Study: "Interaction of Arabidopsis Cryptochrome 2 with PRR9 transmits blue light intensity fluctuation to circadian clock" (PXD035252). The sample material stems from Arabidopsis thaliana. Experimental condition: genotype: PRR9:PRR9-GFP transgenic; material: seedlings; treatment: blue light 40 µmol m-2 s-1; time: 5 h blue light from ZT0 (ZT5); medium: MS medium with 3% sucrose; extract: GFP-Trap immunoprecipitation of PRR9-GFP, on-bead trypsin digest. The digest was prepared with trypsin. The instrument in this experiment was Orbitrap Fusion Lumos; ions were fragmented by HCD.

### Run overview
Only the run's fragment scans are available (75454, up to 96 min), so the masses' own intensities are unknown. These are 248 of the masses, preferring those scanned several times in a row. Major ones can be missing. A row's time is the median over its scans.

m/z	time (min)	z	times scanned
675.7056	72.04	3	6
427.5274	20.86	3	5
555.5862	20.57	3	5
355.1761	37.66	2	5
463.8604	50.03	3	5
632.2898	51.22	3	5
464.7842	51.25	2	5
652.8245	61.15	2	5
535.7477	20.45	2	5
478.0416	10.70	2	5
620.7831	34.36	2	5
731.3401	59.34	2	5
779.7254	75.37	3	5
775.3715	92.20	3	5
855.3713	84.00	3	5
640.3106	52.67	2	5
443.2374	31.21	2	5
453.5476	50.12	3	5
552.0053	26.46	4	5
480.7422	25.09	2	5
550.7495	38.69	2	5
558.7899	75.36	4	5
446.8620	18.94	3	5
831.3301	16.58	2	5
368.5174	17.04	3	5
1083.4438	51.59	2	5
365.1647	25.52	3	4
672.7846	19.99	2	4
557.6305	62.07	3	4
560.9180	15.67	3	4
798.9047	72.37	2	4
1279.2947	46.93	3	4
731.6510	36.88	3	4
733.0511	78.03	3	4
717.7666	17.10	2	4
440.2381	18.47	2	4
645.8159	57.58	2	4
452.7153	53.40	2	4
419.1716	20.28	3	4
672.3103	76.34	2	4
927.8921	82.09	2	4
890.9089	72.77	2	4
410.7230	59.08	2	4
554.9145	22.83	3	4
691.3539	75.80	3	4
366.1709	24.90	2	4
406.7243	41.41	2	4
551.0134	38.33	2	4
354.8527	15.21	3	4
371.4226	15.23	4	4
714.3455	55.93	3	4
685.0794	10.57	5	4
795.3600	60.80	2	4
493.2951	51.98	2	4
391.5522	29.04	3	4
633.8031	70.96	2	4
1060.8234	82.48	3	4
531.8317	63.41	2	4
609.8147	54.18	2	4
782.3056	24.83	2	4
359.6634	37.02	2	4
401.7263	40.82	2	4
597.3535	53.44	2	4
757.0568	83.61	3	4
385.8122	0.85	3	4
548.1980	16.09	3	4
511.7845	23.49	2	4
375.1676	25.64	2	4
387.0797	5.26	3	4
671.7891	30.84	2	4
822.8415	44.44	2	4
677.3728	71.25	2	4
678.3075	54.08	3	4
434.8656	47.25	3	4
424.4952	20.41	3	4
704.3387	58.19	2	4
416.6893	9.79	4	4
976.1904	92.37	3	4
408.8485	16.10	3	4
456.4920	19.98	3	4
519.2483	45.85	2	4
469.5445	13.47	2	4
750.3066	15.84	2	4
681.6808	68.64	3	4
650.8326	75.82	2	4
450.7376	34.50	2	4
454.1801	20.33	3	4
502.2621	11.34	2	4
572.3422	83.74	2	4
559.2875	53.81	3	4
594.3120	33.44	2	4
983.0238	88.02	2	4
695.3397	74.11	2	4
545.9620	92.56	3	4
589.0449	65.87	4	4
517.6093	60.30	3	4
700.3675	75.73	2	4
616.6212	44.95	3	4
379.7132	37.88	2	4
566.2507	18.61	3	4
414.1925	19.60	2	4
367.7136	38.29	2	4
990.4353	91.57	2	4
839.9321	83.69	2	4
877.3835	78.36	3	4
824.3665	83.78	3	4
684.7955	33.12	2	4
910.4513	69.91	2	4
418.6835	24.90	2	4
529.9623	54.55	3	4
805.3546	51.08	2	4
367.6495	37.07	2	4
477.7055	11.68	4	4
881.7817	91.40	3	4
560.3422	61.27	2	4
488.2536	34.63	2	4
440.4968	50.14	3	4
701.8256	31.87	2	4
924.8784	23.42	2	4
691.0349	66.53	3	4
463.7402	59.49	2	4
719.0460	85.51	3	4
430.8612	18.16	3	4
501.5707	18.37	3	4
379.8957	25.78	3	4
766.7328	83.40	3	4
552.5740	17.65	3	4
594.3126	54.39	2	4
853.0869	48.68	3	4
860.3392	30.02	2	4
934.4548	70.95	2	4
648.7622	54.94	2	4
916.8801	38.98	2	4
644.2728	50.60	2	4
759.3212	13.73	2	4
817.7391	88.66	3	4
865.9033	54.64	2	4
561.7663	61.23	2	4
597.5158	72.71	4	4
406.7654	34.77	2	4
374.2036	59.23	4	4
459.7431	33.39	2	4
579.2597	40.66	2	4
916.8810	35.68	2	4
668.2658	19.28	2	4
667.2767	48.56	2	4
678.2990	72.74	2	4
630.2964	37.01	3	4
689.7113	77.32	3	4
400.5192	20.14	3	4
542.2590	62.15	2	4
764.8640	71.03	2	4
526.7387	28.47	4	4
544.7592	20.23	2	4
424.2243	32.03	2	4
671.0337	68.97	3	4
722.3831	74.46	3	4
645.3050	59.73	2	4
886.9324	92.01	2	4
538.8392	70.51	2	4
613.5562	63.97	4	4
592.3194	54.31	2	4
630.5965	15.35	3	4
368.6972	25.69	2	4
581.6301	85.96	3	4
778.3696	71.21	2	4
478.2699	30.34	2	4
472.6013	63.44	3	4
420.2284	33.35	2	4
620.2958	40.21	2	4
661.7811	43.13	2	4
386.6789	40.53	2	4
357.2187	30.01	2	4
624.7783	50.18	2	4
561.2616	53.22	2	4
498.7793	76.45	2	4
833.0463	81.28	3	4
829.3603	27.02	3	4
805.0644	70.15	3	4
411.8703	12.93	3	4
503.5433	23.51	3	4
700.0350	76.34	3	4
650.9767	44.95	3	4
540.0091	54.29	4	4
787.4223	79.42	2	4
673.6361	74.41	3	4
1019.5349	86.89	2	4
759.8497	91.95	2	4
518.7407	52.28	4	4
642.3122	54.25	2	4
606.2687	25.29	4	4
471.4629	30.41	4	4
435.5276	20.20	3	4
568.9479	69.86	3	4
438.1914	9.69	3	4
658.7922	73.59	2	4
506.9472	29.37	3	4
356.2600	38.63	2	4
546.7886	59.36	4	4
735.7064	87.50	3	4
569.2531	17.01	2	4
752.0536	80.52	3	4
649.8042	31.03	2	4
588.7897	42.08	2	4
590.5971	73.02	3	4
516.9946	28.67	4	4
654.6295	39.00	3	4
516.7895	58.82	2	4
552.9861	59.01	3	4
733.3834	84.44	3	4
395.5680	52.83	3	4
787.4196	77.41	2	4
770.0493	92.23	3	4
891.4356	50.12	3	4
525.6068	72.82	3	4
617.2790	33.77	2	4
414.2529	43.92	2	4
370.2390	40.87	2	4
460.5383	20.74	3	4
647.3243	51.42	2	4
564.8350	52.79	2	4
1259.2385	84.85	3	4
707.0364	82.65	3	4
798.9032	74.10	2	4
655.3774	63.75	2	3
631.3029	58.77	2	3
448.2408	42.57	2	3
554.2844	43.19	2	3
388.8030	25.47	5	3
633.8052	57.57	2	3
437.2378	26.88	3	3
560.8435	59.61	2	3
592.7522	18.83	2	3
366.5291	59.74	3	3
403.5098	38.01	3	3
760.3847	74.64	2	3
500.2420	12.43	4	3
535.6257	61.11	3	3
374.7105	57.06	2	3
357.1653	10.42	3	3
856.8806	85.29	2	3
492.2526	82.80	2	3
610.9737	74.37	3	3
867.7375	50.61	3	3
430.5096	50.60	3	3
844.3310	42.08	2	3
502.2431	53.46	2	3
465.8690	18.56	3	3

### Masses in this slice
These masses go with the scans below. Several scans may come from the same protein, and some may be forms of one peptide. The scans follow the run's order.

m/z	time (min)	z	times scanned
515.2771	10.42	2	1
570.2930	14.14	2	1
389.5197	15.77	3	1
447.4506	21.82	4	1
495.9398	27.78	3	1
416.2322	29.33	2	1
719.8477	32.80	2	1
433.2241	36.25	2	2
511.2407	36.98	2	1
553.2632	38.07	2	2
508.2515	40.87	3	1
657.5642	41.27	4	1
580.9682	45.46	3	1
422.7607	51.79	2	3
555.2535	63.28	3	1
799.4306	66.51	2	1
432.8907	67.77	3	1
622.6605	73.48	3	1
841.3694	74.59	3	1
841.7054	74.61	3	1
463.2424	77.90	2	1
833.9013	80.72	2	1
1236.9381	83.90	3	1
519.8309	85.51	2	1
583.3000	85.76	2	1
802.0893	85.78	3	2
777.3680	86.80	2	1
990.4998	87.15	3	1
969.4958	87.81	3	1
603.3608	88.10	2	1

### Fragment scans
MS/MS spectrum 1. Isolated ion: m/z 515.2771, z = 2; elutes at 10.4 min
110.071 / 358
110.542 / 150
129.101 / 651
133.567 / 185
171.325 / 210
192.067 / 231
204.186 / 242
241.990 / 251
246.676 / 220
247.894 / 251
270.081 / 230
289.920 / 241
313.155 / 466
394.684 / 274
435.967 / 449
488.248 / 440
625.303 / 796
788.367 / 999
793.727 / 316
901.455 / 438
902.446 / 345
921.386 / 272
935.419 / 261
Leading candidate: KLYHESPR
Estimated probability: 0.98
Source protein: NADPH-dependent thioredoxin reductase 3 (NTRC, O22229)
Identified fragments: 110.071 (Imm-H), 313.155 (y5^2+), 394.684 (y6^2+), 488.248 (y4), 625.303 (y5), 788.367 (y6), 901.455 (y7)

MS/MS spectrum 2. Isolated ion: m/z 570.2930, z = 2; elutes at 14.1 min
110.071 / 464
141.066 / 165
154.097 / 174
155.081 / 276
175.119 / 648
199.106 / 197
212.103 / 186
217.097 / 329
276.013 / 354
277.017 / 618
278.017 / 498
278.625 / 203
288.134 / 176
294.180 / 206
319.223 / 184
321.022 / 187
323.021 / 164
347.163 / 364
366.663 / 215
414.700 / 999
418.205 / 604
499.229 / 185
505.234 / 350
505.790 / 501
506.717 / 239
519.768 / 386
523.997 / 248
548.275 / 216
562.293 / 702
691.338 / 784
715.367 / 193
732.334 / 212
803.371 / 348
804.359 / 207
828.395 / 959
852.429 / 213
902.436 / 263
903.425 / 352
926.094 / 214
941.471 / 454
Leading candidate: TPIHESAATGR
Estimated probability: 0.99
Source protein: PEARLI 4 protein (pEARLI 4, Q39177)
Identified fragments: 110.071 (Imm-H), 175.119 (y1), 199.106 (b2), 294.180 (b3-H2O), 414.700 (y8^2+), 519.768 (y10^2+), 562.293 (y6), 691.338 (y7), 828.395 (y8), 941.471 (y9)

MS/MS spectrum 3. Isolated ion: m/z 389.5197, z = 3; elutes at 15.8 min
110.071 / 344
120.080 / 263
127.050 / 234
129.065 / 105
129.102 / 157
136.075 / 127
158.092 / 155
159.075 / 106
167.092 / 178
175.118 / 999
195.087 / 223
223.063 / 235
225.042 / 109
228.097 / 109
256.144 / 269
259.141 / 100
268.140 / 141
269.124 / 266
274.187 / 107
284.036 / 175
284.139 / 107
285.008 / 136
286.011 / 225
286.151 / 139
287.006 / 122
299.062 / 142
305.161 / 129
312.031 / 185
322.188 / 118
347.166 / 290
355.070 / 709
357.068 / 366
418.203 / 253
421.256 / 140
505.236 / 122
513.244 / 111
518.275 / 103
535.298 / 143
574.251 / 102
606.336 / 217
Leading candidate: GDGHGHANVFR
Estimated probability: 0.99
Source protein: Threonylcarbamoyl-AMP synthase (At3g01920, A0A1I9LM38)
Identified fragments: 110.071 (Imm-H), 120.080 (Imm-F), 158.092 (y1-NH3), 175.118 (y1), 305.161 (y2-NH3), 322.188 (y2), 421.256 (y3), 518.275 (y4-NH3), 535.298 (y4), 606.336 (y5)

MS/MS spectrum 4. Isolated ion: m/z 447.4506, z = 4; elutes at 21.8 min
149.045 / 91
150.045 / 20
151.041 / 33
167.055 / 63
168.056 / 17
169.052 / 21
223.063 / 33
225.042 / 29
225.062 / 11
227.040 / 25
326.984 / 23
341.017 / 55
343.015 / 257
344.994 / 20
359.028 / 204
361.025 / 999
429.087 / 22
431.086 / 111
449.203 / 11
Leading candidate: no reliable match

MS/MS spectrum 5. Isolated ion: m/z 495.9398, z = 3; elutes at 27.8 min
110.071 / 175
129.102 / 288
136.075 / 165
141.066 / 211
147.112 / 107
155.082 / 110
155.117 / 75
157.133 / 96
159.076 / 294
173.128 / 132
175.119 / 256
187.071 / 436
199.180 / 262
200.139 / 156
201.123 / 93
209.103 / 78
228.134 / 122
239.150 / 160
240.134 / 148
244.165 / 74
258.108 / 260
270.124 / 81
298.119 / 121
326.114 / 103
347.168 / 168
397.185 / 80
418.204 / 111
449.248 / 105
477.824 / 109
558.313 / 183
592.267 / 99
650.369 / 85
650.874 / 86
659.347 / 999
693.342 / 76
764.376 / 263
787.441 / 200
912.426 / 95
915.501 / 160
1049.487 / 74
Leading candidate: GEALTVQKPGTQTR
Estimated probability: 0.99
Source protein: UDP-glucuronic acid decarboxylase 3 (UXS3, Q9FIE8) (or a close relative)
Identified fragments: 155.082 (PG internal), 159.076 (a2), 173.128 (TV-CO internal), 175.119 (y1), 187.071 (b2), 200.139 (VQ-CO internal), 201.123 (TV internal), 228.134 (VQ internal), 258.108 (b3), 449.248 (y8-H2O^2+), 558.313 (y10^2+), 650.369 (y12^2+), 650.874 (y12^2+ 13C), 659.347 (y6), 787.441 (y7), 915.501 (y8)

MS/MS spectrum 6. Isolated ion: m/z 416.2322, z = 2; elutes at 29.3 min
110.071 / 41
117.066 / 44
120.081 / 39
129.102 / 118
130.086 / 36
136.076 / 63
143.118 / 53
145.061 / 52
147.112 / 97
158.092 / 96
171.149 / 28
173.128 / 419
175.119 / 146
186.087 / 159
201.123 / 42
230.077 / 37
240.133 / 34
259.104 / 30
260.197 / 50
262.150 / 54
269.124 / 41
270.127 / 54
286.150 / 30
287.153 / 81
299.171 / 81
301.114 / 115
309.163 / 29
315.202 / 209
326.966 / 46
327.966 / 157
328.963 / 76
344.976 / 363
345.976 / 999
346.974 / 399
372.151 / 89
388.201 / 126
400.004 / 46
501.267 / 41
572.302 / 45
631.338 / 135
Leading candidate: SLDNAALK
Estimated probability: 0.90
Source protein: PEARLI 4 protein (pEARLI 4, Q39177)
Identified fragments: 129.102 (y1-H2O), 130.086 (y1-NH3), 147.112 (y1), 173.128 (a2), 201.123 (b2), 260.197 (y2), 631.338 (y6)

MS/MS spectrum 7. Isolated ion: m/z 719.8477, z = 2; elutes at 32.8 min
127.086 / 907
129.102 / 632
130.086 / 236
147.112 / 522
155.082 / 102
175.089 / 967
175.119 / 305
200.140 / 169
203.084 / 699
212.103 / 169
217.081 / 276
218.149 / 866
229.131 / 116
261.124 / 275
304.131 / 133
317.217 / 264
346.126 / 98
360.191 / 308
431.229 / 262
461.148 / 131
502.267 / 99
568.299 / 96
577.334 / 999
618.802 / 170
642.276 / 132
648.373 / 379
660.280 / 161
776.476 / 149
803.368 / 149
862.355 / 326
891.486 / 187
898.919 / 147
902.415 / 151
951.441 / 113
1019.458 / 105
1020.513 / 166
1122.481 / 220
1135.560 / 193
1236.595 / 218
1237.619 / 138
Leading candidate: AMTDEDKAPYVAK
Estimated probability: 0.99
Source protein: High mobility group B protein 4 (HMGB4, Q42344)
Identified fragments: 129.102 (y1-H2O), 130.086 (y1-NH3), 147.112 (y1), 175.089 (a2), 200.140 (y2-H2O), 203.084 (b2), 217.081 (TD internal), 218.149 (y2), 261.124 (PY internal), 304.131 (b3), 317.217 (y3), 346.126 (TDE internal), 360.191 (PYV internal), 431.229 (APYV internal), 461.148 (TDED internal), 502.267 (y9-NH3^2+), 577.334 (y5), 618.802 (y11^2+), 648.373 (y6), 776.476 (y7), 862.355 (b8), 891.486 (y8), 1122.481 (b10), 1135.560 (y10), 1236.595 (y11)

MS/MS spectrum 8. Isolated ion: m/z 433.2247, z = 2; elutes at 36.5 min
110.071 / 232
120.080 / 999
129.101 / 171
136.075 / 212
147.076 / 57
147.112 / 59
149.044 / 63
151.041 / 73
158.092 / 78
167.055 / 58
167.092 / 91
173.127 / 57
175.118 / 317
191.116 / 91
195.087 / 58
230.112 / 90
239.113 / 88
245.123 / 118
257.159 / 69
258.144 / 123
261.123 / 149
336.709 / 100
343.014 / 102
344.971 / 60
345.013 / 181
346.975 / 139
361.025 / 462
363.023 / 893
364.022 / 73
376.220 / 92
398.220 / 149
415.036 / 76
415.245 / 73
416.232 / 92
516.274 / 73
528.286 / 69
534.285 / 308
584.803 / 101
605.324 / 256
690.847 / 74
Leading candidate: [Acetyl]-AFAGTTQK
Estimated probability: 0.99
Source protein: LIM domain-containing protein WLIM1 (WLIM1, Q94JX5)
Identified fragments: 120.080 (Imm-F), 129.101 (y1-H2O), 147.112 (y1), 230.112 (AGT internal), 257.159 (y2-H2O), 258.144 (y2-NH3), 261.123 (b2), 376.220 (y3), 516.274 (y5-H2O), 534.285 (y5), 605.324 (y6)

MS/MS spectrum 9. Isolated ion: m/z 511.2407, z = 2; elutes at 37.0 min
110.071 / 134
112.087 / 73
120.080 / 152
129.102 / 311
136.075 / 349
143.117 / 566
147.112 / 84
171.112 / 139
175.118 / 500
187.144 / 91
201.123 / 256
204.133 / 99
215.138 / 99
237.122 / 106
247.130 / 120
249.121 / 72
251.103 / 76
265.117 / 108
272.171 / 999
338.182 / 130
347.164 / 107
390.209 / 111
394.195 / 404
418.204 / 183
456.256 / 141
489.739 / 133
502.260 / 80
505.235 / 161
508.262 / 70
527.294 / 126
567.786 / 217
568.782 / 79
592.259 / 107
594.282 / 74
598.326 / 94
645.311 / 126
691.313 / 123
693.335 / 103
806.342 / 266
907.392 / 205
Leading candidate: ITDWDSQR selected as M+1
Estimated probability: 0.99
Source protein: Probable xyloglucan 6-xylosyltransferase 5 (XXT5, Q9CA75)
Identified fragments: 112.087 (Imm-R-NH3), 175.118 (y1), 187.144 (a2), 215.138 (b2), 390.209 (y3), 505.235 (y4), 691.313 (y5), 806.342 (y6), 907.392 (y7)

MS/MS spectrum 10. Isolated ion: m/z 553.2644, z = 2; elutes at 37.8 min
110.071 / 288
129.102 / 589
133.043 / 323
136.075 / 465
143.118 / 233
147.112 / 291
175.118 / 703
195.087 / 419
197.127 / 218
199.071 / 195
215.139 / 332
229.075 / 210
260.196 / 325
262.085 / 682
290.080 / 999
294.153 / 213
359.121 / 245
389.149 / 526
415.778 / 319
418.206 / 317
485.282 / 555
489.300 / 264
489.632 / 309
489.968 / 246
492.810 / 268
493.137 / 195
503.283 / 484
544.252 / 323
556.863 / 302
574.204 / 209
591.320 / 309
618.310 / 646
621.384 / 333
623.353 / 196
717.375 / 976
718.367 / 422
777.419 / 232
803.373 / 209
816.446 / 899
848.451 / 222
Leading candidate: C[Carbamidomethyl]EVVDGGELK
Estimated probability: 0.99
Source protein: Plastidial pyruvate kinase 2 (PKP2, Q9FLW9)
Identified fragments: 129.102 (y1-H2O), 133.043 (a1), 147.112 (y1), 260.196 (y2), 262.085 (a2), 290.080 (b2), 359.121 (DGGE internal), 389.149 (b3), 503.283 (y5), 544.252 (precursor-H2O^2+), 618.310 (y6), 717.375 (y7), 816.446 (y8)

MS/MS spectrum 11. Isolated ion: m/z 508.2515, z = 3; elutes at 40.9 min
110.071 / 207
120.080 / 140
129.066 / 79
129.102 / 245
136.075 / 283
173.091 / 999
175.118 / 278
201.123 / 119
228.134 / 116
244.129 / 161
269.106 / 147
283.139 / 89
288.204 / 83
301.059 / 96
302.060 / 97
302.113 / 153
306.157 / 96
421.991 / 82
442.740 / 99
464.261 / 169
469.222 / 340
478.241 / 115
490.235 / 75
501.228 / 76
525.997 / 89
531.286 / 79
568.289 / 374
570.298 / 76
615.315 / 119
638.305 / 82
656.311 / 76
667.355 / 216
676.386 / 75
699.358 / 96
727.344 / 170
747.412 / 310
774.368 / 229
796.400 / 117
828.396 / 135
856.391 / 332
Leading candidate: NGRPSGSAEVVYMR
Estimated probability: 0.99
Source protein: THO complex subunit 4C (ALY3, Q94EH8)
Identified fragments: 136.075 (Imm-Y), 175.118 (y1), 306.157 (y2), 469.222 (y3), 478.241 (b10^2+), 568.289 (y4), 638.305 (b7-H2O), 656.311 (b7), 667.355 (y5), 727.344 (b8), 796.400 (y6), 828.396 (a9), 856.391 (b9)

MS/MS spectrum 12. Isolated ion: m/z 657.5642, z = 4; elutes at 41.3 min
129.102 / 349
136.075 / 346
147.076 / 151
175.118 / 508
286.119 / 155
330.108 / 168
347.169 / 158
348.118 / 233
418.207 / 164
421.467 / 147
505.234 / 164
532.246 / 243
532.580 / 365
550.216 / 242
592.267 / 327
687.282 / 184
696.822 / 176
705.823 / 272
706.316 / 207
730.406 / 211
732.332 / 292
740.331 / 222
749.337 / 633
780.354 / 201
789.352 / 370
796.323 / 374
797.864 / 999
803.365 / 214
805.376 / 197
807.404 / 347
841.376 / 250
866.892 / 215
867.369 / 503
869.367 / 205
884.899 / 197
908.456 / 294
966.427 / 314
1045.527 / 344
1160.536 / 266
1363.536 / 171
Leading candidate: KKVESSAESSPSSYDHTNGNFLSR
Estimated probability: 0.99
Source protein: PEARLI 4 protein (pEARLI 4, Q39177)
Identified fragments: 129.102 (b2^2+), 136.075 (Imm-Y), 175.118 (y1), 532.246 (y14^3+), 532.580 (y14^3+ 13C), 550.216 (PSSYD internal), 696.822 (y12-H2O^2+), 705.823 (y12^2+), 730.406 (b7), 740.331 (y13-H2O^2+), 749.337 (y13^2+), 789.352 (b22^3+), 797.864 (y14^2+), 807.404 (y7), 841.376 (y15^2+), 884.899 (y16^2+), 908.456 (y8), 1045.527 (y9), 1160.536 (y10)

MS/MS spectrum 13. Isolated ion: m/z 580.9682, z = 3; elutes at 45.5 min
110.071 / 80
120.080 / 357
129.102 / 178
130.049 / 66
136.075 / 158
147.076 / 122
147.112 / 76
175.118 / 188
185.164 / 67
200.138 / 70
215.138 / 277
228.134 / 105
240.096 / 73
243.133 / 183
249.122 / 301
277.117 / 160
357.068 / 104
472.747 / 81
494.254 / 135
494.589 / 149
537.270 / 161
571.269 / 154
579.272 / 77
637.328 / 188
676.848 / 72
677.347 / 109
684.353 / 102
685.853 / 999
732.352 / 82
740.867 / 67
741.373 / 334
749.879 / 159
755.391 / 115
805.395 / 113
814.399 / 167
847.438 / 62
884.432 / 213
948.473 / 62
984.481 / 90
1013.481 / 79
Leading candidate: LEQPSIEENQELRR
Estimated probability: 0.99
Source protein: Pumilio homolog 6, chloroplastic (APUM6, Q9C5E7)
Identified fragments: 175.118 (y1), 215.138 (a2), 243.133 (b2), 472.747 (y7^2+), 537.270 (y8^2+), 637.328 (y10^2+), 676.848 (y11-H2O^2+), 677.347 (y11-NH3^2+), 685.853 (y11^2+), 740.867 (y12-H2O^2+), 741.373 (y12-NH3^2+), 749.879 (y12^2+), 805.395 (y13-H2O^2+), 814.399 (y13^2+)

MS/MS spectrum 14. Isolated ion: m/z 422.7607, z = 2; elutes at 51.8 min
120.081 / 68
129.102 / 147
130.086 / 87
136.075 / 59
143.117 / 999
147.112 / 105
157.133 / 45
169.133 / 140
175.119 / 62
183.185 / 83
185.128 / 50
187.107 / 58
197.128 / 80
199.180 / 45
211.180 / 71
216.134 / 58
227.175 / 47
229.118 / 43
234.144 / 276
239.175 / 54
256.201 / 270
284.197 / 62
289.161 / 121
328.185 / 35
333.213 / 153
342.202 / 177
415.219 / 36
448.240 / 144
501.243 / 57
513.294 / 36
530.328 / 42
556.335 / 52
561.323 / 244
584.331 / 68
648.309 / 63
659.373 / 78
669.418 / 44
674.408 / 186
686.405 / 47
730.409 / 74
Leading candidate: LAVDLVSK
Estimated probability: 0.95
Source protein: Serine/threonine-protein kinase TIO (TIO, Q2QAV0)
Identified fragments: 129.102 (y1-H2O), 130.086 (y1-NH3), 147.112 (y1), 157.133 (a2), 185.128 (b2), 216.134 (y2-H2O), 234.144 (y2), 256.201 (a3), 284.197 (b3), 328.185 (VDL internal), 333.213 (y3), 415.219 (DLVS internal), 561.323 (y5)

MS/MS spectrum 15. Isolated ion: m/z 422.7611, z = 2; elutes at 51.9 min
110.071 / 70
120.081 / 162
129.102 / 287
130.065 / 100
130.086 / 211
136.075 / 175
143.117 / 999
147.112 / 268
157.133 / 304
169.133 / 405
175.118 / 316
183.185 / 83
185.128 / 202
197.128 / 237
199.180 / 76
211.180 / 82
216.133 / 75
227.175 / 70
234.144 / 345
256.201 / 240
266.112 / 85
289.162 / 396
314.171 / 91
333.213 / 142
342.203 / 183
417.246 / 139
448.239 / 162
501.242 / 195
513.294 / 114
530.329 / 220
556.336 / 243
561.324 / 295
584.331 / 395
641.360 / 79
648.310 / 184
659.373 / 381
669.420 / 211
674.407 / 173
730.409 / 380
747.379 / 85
Same precursor as scan 14 and at about the same time. The peaks in common include that scan's b2, y1, y2, y3 and y5.
Leading candidate: LAVDLVSK
Estimated probability: 0.98
Source protein: Serine/threonine-protein kinase TIO (TIO, Q2QAV0)
Identified fragments: 129.102 (y1-H2O), 130.086 (y1-NH3), 147.112 (y1), 157.133 (a2), 185.128 (b2), 216.133 (y2-H2O), 234.144 (y2), 256.201 (a3), 333.213 (y3), 561.324 (y5)

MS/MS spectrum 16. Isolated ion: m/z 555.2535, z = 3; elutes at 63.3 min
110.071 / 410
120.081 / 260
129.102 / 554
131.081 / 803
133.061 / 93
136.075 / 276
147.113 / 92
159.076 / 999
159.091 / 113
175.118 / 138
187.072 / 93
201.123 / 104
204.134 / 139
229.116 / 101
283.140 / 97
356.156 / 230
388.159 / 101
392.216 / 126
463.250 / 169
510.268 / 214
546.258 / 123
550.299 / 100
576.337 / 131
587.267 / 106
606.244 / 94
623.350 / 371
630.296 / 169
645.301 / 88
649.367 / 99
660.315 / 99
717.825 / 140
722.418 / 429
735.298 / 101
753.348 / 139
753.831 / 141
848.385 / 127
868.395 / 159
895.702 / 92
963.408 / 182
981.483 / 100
Leading candidate: SAADLDKDLESYHAE
Estimated probability: 0.99
Source protein: THO complex subunit 4C (ALY3, Q94EH8)
Identified fragments: 110.071 (Imm-H), 131.081 (a2), 136.075 (Imm-Y), 159.076 (b2), 187.072 (AD internal), 356.156 (y3), 546.258 (y9^2+), 606.244 (y5), 660.315 (y11^2+), 717.825 (y12^2+), 735.298 (y6), 753.348 (y13^2+), 848.385 (y7), 963.408 (y8)

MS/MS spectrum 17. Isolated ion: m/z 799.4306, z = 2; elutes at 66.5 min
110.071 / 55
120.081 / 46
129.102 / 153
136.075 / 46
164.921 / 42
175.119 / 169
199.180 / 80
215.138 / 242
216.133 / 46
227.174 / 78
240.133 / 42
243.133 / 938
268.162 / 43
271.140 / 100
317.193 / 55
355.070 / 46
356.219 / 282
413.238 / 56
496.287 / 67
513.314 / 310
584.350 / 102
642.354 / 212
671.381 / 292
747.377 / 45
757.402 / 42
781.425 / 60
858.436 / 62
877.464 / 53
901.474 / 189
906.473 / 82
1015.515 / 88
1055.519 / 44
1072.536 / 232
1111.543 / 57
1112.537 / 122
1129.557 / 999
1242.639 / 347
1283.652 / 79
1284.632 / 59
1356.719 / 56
Leading candidate: LEILGGNTESAPVAAR
Estimated probability: 0.99
Source protein: THO complex subunit 4C (ALY3, Q94EH8)
Identified fragments: 175.119 (y1), 199.180 (IL-CO internal), 215.138 (a2), 227.174 (IL internal), 243.133 (b2), 317.193 (y3), 356.219 (b3), 413.238 (EILG internal), 496.287 (y5-NH3), 513.314 (y5), 584.350 (y6), 671.381 (y7), 901.474 (y9), 1015.515 (y10), 1055.519 (y11-NH3), 1072.536 (y11), 1111.543 (y12-H2O), 1112.537 (y12-NH3), 1129.557 (y12), 1242.639 (y13)

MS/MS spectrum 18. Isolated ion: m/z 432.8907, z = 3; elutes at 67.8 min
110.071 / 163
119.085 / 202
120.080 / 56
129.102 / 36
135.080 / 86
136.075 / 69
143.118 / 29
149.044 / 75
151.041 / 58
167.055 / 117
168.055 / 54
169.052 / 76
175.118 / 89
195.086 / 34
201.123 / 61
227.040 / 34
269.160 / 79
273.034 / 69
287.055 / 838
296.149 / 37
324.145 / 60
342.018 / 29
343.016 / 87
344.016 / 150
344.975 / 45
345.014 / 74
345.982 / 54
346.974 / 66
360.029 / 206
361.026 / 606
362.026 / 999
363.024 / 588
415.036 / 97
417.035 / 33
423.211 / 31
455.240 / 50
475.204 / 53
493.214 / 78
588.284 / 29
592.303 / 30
Leading candidate: HGGPGSIVHWHL
Estimated probability: 0.85
Source protein: MLP-like protein 34 (MLP34, Q9SSK7)
Identified fragments: 110.071 (Imm-H), 195.086 (b2), 269.160 (y2), 455.240 (y3), 475.204 (b6-H2O), 493.214 (b6), 588.284 (b7-H2O), 592.303 (y4)

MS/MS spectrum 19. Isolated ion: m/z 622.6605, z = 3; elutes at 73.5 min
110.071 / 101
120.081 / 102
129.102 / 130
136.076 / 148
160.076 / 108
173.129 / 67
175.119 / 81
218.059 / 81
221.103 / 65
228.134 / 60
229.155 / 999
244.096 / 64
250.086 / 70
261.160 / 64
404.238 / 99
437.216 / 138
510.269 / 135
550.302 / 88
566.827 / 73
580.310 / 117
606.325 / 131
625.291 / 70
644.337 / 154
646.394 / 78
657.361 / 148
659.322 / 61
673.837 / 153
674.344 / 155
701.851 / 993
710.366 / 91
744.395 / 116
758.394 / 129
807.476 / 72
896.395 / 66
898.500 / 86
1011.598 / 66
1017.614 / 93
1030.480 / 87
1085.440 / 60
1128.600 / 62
Leading candidate: unidentified

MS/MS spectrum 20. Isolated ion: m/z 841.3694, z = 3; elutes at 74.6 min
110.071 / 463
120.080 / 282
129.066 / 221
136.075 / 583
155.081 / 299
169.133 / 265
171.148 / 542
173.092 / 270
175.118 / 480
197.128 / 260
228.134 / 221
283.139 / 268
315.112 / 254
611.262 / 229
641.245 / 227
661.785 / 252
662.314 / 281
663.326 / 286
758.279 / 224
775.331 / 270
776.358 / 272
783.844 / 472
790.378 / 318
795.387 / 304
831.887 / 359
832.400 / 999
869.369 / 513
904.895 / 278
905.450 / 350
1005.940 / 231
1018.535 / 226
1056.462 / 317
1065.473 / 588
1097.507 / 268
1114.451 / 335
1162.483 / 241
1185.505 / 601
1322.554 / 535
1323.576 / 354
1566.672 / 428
Leading candidate: VVPGC[Carbamidomethyl]SNAGNPFHEC[Carbamidomethyl]TAIC[Carbamidomethyl]FER
Estimated probability: 0.90
Source protein: PEARLI 4 protein (pEARLI 4, Q39177)
Identified fragments: 110.071 (Imm-H), 120.080 (Imm-F), 129.066 (AG internal), 155.081 (PG internal), 169.133 (VP-CO internal), 171.148 (a2), 173.092 (TA internal), 175.118 (y1), 197.128 (VP internal), 315.112 (PGC[Carbamidomethyl] internal), 611.262 (y4), 661.785 (y10^2+), 775.331 (y12-NH3^2+), 783.844 (y12^2+), 795.387 (y6), 869.369 (y14^2+), 904.895 (y15^2+), 1056.462 (y8), 1162.483 (y20^2+), 1185.505 (y9), 1322.554 (y10), 1566.672 (y12)

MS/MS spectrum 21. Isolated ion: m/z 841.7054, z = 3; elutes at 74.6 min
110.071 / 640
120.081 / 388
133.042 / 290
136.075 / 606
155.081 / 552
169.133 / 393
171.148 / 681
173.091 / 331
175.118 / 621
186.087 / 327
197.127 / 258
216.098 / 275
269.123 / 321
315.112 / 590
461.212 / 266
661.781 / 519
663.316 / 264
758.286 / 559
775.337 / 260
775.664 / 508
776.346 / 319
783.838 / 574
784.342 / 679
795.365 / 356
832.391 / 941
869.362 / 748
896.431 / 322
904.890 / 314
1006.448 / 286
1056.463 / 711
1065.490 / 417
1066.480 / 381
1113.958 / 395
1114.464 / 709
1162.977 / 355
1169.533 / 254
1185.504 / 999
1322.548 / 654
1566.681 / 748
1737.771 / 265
Leading candidate: VVPGC[Carbamidomethyl]SNAGNPFHEC[Carbamidomethyl]TAIC[Carbamidomethyl]FER selected as M+1
Estimated probability: 0.85
Source protein: PEARLI 4 protein (pEARLI 4, Q39177)
Identified fragments: 110.071 (Imm-H), 120.081 (Imm-F), 133.042 (Imm-C(cam)), 155.081 (PG internal), 169.133 (VP-CO internal), 171.148 (a2), 173.091 (TA internal), 175.118 (y1), 186.087 (NA internal), 197.127 (VP internal), 269.123 (GNP internal), 315.112 (PGC[Carbamidomethyl] internal), 661.781 (y10^2+), 775.337 (y12-NH3^2+), 783.838 (y12^2+), 784.342 (y12^2+ 13C), 869.362 (y14^2+), 896.431 (y7), 904.890 (y15^2+), 1056.463 (y8), 1113.958 (y19^2+), 1114.464 (y19^2+ 13C), 1185.504 (y9), 1322.548 (y10), 1566.681 (y12), 1737.771 (y14)

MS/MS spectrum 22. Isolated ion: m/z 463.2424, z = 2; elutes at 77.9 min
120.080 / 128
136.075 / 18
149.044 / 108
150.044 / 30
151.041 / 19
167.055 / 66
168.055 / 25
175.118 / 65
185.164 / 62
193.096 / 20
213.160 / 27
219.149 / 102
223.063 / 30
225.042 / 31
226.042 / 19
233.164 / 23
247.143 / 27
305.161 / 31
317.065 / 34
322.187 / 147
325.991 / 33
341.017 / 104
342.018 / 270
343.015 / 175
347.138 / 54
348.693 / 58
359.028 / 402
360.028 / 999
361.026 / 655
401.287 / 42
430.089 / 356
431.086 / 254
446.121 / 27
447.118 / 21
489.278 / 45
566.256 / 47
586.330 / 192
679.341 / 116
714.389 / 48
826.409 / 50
Leading candidate: VFLEDFR
Estimated probability: 0.90
Source protein: High mobility group B protein 4 (HMGB4, Q42344) (or a close relative)
Identified fragments: 120.080 (Imm-F), 175.118 (y1), 219.149 (a2), 247.143 (b2), 305.161 (y2-NH3), 322.187 (y2), 566.256 (y4), 679.341 (y5), 826.409 (y6)

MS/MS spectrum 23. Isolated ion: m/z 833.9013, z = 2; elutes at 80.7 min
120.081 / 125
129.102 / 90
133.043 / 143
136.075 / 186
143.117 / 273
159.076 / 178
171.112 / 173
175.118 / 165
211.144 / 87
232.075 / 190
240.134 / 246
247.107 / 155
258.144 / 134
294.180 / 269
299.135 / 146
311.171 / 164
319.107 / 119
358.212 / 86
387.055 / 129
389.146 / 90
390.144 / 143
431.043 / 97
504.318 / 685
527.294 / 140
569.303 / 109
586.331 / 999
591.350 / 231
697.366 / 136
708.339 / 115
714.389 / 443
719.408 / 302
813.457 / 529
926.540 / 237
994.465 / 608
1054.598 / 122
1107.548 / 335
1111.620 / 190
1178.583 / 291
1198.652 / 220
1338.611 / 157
Leading candidate: GISAC[Carbamidomethyl]AIC[Carbamidomethyl]DGASPLFK
Estimated probability: 0.99
Source protein: NADPH-dependent thioredoxin reductase 3 (NTRC, O22229)
Identified fragments: 120.081 (Imm-F), 129.102 (y1-H2O), 133.043 (Imm-C(cam)), 143.117 (a2), 159.076 (SA internal), 171.112 (b2), 211.144 (PL internal), 232.075 (AC[Carbamidomethyl] internal), 240.134 (b3-H2O), 258.144 (b3), 294.180 (y2), 311.171 (b4-H2O), 319.107 (SAC[Carbamidomethyl] internal), 358.212 (PLF internal), 389.146 (IC[Carbamidomethyl]D internal), 390.144 (SAC[Carbamidomethyl]A internal), 504.318 (y4), 591.350 (y5), 719.408 (y7), 994.465 (y9), 1107.548 (y10), 1178.583 (y11), 1338.611 (y12)

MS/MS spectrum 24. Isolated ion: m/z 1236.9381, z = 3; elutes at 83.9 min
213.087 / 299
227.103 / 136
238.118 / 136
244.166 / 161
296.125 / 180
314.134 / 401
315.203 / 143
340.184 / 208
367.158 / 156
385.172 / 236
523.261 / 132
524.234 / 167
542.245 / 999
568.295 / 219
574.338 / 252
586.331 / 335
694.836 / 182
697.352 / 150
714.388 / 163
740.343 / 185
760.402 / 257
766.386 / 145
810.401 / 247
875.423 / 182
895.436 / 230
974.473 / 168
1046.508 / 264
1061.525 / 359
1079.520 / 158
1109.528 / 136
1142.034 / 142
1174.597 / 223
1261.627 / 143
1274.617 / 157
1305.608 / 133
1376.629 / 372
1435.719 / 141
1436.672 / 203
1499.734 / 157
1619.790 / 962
Leading candidate: AVPDTLDPTPEILDEPASEVPSSSSISVDADKMAPK
Estimated probability: 0.90
Source protein: Small ribosomal subunit protein uS10c (RPS10, Q9LK61)
Identified fragments: 244.166 (y2), 296.125 (PDT-H2O internal), 314.134 (PDT internal), 315.203 (y3), 340.184 (PEI internal), 385.172 (EPAS internal), 542.245 (PDTLD internal), 568.295 (PEILD internal), 574.338 (y5), 760.402 (y7), 810.401 (y16^2+), 875.423 (y8), 1061.525 (y10), 1174.597 (y11), 1261.627 (y12), 1435.719 (y14), 1619.790 (y16)

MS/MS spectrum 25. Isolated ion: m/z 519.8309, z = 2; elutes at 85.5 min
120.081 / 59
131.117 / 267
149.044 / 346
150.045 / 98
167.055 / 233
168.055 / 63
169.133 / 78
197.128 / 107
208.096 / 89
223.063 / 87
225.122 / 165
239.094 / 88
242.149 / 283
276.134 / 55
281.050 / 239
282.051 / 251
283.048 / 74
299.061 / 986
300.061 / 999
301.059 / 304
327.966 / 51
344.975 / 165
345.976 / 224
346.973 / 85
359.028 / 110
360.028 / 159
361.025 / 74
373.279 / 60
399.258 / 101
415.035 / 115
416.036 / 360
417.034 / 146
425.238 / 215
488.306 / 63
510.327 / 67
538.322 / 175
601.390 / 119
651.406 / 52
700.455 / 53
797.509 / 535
Leading candidate: LQPVIDLLK
Estimated probability: 0.99
Source protein: Threonylcarbamoyl-AMP synthase (At3g01920, A0A1I9LM38)
Identified fragments: 225.122 (b2-NH3), 242.149 (b2), 373.279 (y3), 399.258 (y7^2+), 488.306 (y4), 601.390 (y5), 700.455 (y6), 797.509 (y7)

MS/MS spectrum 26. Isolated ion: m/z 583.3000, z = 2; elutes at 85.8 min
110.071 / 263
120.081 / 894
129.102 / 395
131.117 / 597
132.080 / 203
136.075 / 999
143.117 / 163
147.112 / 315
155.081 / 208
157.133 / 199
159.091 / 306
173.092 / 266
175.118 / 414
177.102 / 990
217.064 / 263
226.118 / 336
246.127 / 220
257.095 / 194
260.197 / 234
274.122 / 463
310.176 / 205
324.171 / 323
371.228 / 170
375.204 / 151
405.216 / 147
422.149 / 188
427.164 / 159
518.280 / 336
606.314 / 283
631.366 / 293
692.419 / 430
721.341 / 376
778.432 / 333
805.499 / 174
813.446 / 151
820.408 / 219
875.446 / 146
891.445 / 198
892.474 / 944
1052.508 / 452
Leading candidate: LC[Carbamidomethyl]NFLEELK
Estimated probability: 0.99
Source protein: Pumilio homolog 6, chloroplastic (APUM6, Q9C5E7)
Identified fragments: 120.081 (Imm-F), 129.102 (y1-H2O), 147.112 (y1), 246.127 (a2), 260.197 (y2), 274.122 (b2), 371.228 (y3-H2O), 375.204 (NFL internal), 422.149 (C[Carbamidomethyl]NF internal), 518.280 (y4), 631.366 (y5), 778.432 (y6), 875.446 (y7-NH3), 892.474 (y7), 1052.508 (y8)

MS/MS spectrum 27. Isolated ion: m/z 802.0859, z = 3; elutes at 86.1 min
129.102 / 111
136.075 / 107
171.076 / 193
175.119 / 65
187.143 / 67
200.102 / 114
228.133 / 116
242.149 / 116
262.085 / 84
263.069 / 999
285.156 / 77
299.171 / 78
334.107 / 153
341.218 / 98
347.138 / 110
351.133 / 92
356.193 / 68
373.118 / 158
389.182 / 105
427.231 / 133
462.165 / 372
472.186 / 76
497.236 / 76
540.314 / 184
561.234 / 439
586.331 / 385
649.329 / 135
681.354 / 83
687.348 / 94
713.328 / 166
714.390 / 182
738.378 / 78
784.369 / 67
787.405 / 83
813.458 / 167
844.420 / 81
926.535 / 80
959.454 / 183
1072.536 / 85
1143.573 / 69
Leading candidate: AQVVATRSIQGSMLSPNGGSVSTR selected as M+1
Estimated probability: 0.40
Source protein: Plastidial pyruvate kinase 2 (PKP2, Q9FLW9), if the peptide is right
Identified fragments: 175.119 (y1), 200.102 (b2), 299.171 (b3), 813.458 (b8), 926.535 (b9)

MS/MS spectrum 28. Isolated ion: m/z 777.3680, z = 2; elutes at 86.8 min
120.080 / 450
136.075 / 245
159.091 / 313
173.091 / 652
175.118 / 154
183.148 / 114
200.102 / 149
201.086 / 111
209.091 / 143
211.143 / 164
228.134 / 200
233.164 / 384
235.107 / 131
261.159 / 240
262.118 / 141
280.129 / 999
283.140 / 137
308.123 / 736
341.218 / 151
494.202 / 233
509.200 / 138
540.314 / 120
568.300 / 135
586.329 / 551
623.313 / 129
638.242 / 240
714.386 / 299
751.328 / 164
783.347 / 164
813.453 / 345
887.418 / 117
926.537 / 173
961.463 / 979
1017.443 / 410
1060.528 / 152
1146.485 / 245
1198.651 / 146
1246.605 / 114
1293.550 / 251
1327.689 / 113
Leading candidate: [Carbamidomethyl]-SYWVPLIEDSC[Carbamidomethyl]K
Estimated probability: 0.65
Source protein: Small ribosomal subunit protein uS10c (RPS10, Q9LK61), if the peptide is right
Identified fragments: 136.075 (Imm-Y), 159.091 (Imm-W), 280.129 (a2), 308.123 (b2), 494.202 (b3), 509.200 (y4), 568.300 (PLIED internal), 638.242 (y5), 751.328 (y6), 961.463 (y8), 1060.528 (y9), 1246.605 (y10)

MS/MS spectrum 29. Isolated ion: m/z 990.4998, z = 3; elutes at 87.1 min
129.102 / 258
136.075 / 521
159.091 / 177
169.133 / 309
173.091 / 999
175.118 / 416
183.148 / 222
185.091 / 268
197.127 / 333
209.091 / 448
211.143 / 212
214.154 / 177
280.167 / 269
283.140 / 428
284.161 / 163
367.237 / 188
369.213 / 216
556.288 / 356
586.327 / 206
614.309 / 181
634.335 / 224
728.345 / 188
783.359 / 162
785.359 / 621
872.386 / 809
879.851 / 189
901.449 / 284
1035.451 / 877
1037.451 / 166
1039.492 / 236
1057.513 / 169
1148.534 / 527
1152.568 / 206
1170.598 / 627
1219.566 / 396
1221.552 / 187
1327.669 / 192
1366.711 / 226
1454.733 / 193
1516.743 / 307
Leading candidate: KIEPSSNVDSLPVSPSLALYSGGDYFAR
Estimated probability: 0.90
Source protein: PEARLI 4 protein (pEARLI 4, Q39177)
Identified fragments: 136.075 (Imm-Y), 169.133 (PV-CO internal), 175.118 (y1), 183.148 (LP-CO internal), 185.091 (PS internal), 197.127 (PV internal), 211.143 (LP internal), 284.161 (PVS internal), 369.213 (PSLA internal), 556.288 (y4), 634.335 (b12^2+), 728.345 (y6), 785.359 (y7), 872.386 (y8), 1035.451 (y9), 1039.492 (b10-H2O), 1057.513 (b10), 1148.534 (y10), 1170.598 (b11), 1219.566 (y11), 1366.711 (b13), 1516.743 (y14)

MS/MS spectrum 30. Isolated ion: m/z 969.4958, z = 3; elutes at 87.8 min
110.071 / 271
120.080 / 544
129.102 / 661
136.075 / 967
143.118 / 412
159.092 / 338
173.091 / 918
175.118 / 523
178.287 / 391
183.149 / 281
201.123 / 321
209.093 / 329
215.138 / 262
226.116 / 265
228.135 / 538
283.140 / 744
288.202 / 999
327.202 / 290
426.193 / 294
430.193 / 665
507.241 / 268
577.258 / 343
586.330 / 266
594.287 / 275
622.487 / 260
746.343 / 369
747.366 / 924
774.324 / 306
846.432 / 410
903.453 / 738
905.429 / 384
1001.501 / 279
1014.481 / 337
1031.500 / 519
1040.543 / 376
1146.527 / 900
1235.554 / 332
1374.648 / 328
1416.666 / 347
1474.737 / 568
Leading candidate: AVGVSGVEVGTTVYITNLDQGVTNEDIR
Estimated probability: 0.90
Source protein: THO complex subunit 4C (ALY3, Q94EH8)
Identified fragments: 136.075 (Imm-Y), 143.118 (a2), 175.118 (y1), 201.123 (TV internal), 215.138 (IT internal), 228.135 (b3), 288.202 (y2), 327.202 (b4), 747.366 (y6), 846.432 (y7), 903.453 (y8), 1014.481 (y9-NH3), 1031.500 (y9), 1146.527 (y10), 1474.737 (y13)

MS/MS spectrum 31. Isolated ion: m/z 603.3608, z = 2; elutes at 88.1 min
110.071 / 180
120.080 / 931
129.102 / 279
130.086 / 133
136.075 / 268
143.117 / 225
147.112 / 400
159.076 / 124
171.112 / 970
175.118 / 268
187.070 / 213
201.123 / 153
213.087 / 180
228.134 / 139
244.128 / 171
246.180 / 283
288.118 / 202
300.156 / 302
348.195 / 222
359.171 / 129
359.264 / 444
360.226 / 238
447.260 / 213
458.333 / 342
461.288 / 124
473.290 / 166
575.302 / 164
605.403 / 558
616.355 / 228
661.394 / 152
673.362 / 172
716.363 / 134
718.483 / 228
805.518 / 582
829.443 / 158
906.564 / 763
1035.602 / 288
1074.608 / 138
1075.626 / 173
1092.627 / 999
Leading candidate: LGETSLFVLVK
Estimated probability: 0.99
Source protein: Adenine phosphoribosyltransferase 1, chloroplastic (APT1, P31166)
Identified fragments: 120.080 (Imm-F), 129.102 (y1-H2O), 130.086 (y1-NH3), 143.117 (a2), 147.112 (y1), 159.076 (GE-CO internal), 171.112 (b2), 187.070 (GE internal), 201.123 (SL internal), 246.180 (y2), 288.118 (GET internal), 300.156 (b3), 359.264 (y3), 360.226 (LFV internal), 447.260 (SLFV internal), 458.333 (y4), 605.403 (y5), 718.483 (y6), 805.518 (y7), 829.443 (b8-H2O), 906.564 (y8), 1035.602 (y9), 1074.608 (y10-H2O), 1092.627 (y10)

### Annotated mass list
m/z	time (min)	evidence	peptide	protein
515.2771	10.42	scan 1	KLYHESPR	NTRC
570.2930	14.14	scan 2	TPIHESAATGR	pEARLI 4
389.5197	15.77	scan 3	GDGHGHANVFR	Threonylcarbamoyl-AMP synthase (A0A1I9LM38)
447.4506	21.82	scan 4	unknown	-
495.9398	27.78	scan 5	GEALTVQKPGTQTR	UXS3 (or a close relative)
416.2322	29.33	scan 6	SLDNAALK	pEARLI 4
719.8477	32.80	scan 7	AMTDEDKAPYVAK	HMGB4
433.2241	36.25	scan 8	[Acetyl]-AFAGTTQK	WLIM1
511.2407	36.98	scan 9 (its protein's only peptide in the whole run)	ITDWDSQR selected as M+1	XXT5 (rests on one peptide)
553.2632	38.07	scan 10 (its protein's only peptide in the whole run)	C[Carbamidomethyl]EVVDGGELK	PKP2 (rests on one peptide)
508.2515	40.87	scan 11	NGRPSGSAEVVYMR	ALY3
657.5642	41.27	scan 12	KKVESSAESSPSSYDHTNGNFLSR	pEARLI 4
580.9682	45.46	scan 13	LEQPSIEENQELRR	APUM6
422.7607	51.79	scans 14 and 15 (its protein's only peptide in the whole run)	LAVDLVSK	TIO (rests on one peptide)
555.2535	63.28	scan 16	SAADLDKDLESYHAE	ALY3
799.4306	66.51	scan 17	LEILGGNTESAPVAAR	ALY3
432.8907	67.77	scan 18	HGGPGSIVHWHL	MLP34
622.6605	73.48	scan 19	unknown	-
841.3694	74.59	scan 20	VVPGC[Carbamidomethyl]SNAGNPFHEC[Carbamidomethyl]TAIC[Carbamidomethyl]FER	pEARLI 4
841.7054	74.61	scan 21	VVPGC[Carbamidomethyl]SNAGNPFHEC[Carbamidomethyl]TAIC[Carbamidomethyl]FER selected as M+1	pEARLI 4
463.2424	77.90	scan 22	VFLEDFR	HMGB4 (or a close relative)
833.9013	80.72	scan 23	GISAC[Carbamidomethyl]AIC[Carbamidomethyl]DGASPLFK	NTRC
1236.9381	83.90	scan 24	AVPDTLDPTPEILDEPASEVPSSSSISVDADKMAPK	RPS10
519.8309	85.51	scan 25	LQPVIDLLK	Threonylcarbamoyl-AMP synthase (A0A1I9LM38)
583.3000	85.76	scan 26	LC[Carbamidomethyl]NFLEELK	APUM6
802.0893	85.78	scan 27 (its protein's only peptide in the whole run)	AQVVATRSIQGSMLSPNGGSVSTR selected as M+1 (only a guess)	PKP2, if the peptide is right (rests on one peptide)
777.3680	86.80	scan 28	[Carbamidomethyl]-SYWVPLIEDSC[Carbamidomethyl]K (uncertain)	RPS10, if the peptide is right
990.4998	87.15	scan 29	KIEPSSNVDSLPVSPSLALYSGGDYFAR	pEARLI 4
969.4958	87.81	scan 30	AVGVSGVEVGTTVYITNLDQGVTNEDIR	ALY3
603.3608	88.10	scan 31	LGETSLFVLVK	APT1

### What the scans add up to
- Scans 1 and 23: 2 peptides of NADPH-dependent thioredoxin reductase 3 (NTRC, O22229). These scans cover residues 213-228 and 436-443 of its 529 residues.
- Scans 2, 6, 12, 20, 21 and 29: 5 peptides of PEARLI 4 protein (pEARLI 4, Q39177). These scans cover residues 8-29, 75-98, 106-133, 204-214 and 354-361 of its 766 residues.
- Scans 3 and 25: 2 peptides of Threonylcarbamoyl-AMP synthase (At3g01920, A0A1I9LM38). These scans cover residues 83-91 and 151-161 of its 334 residues.
- Scans 7 and 22: 2 peptides of High mobility group B protein 4 (HMGB4, Q42344). These scans cover residues 44-50 and 76-88 of its 138 residues. 1 of the peptides could also come from a close relative.
- Scans 11, 16, 17 and 30: 4 peptides of THO complex subunit 4C (ALY3, Q94EH8). These scans cover residues 97-124, 143-156, 179-194 and 276-290 of its 295 residues.
- Scans 13 and 26: 2 peptides of Pumilio homolog 6, chloroplastic (APUM6, Q9C5E7). These scans cover residues 513-521 and 848-861 of its 861 residues.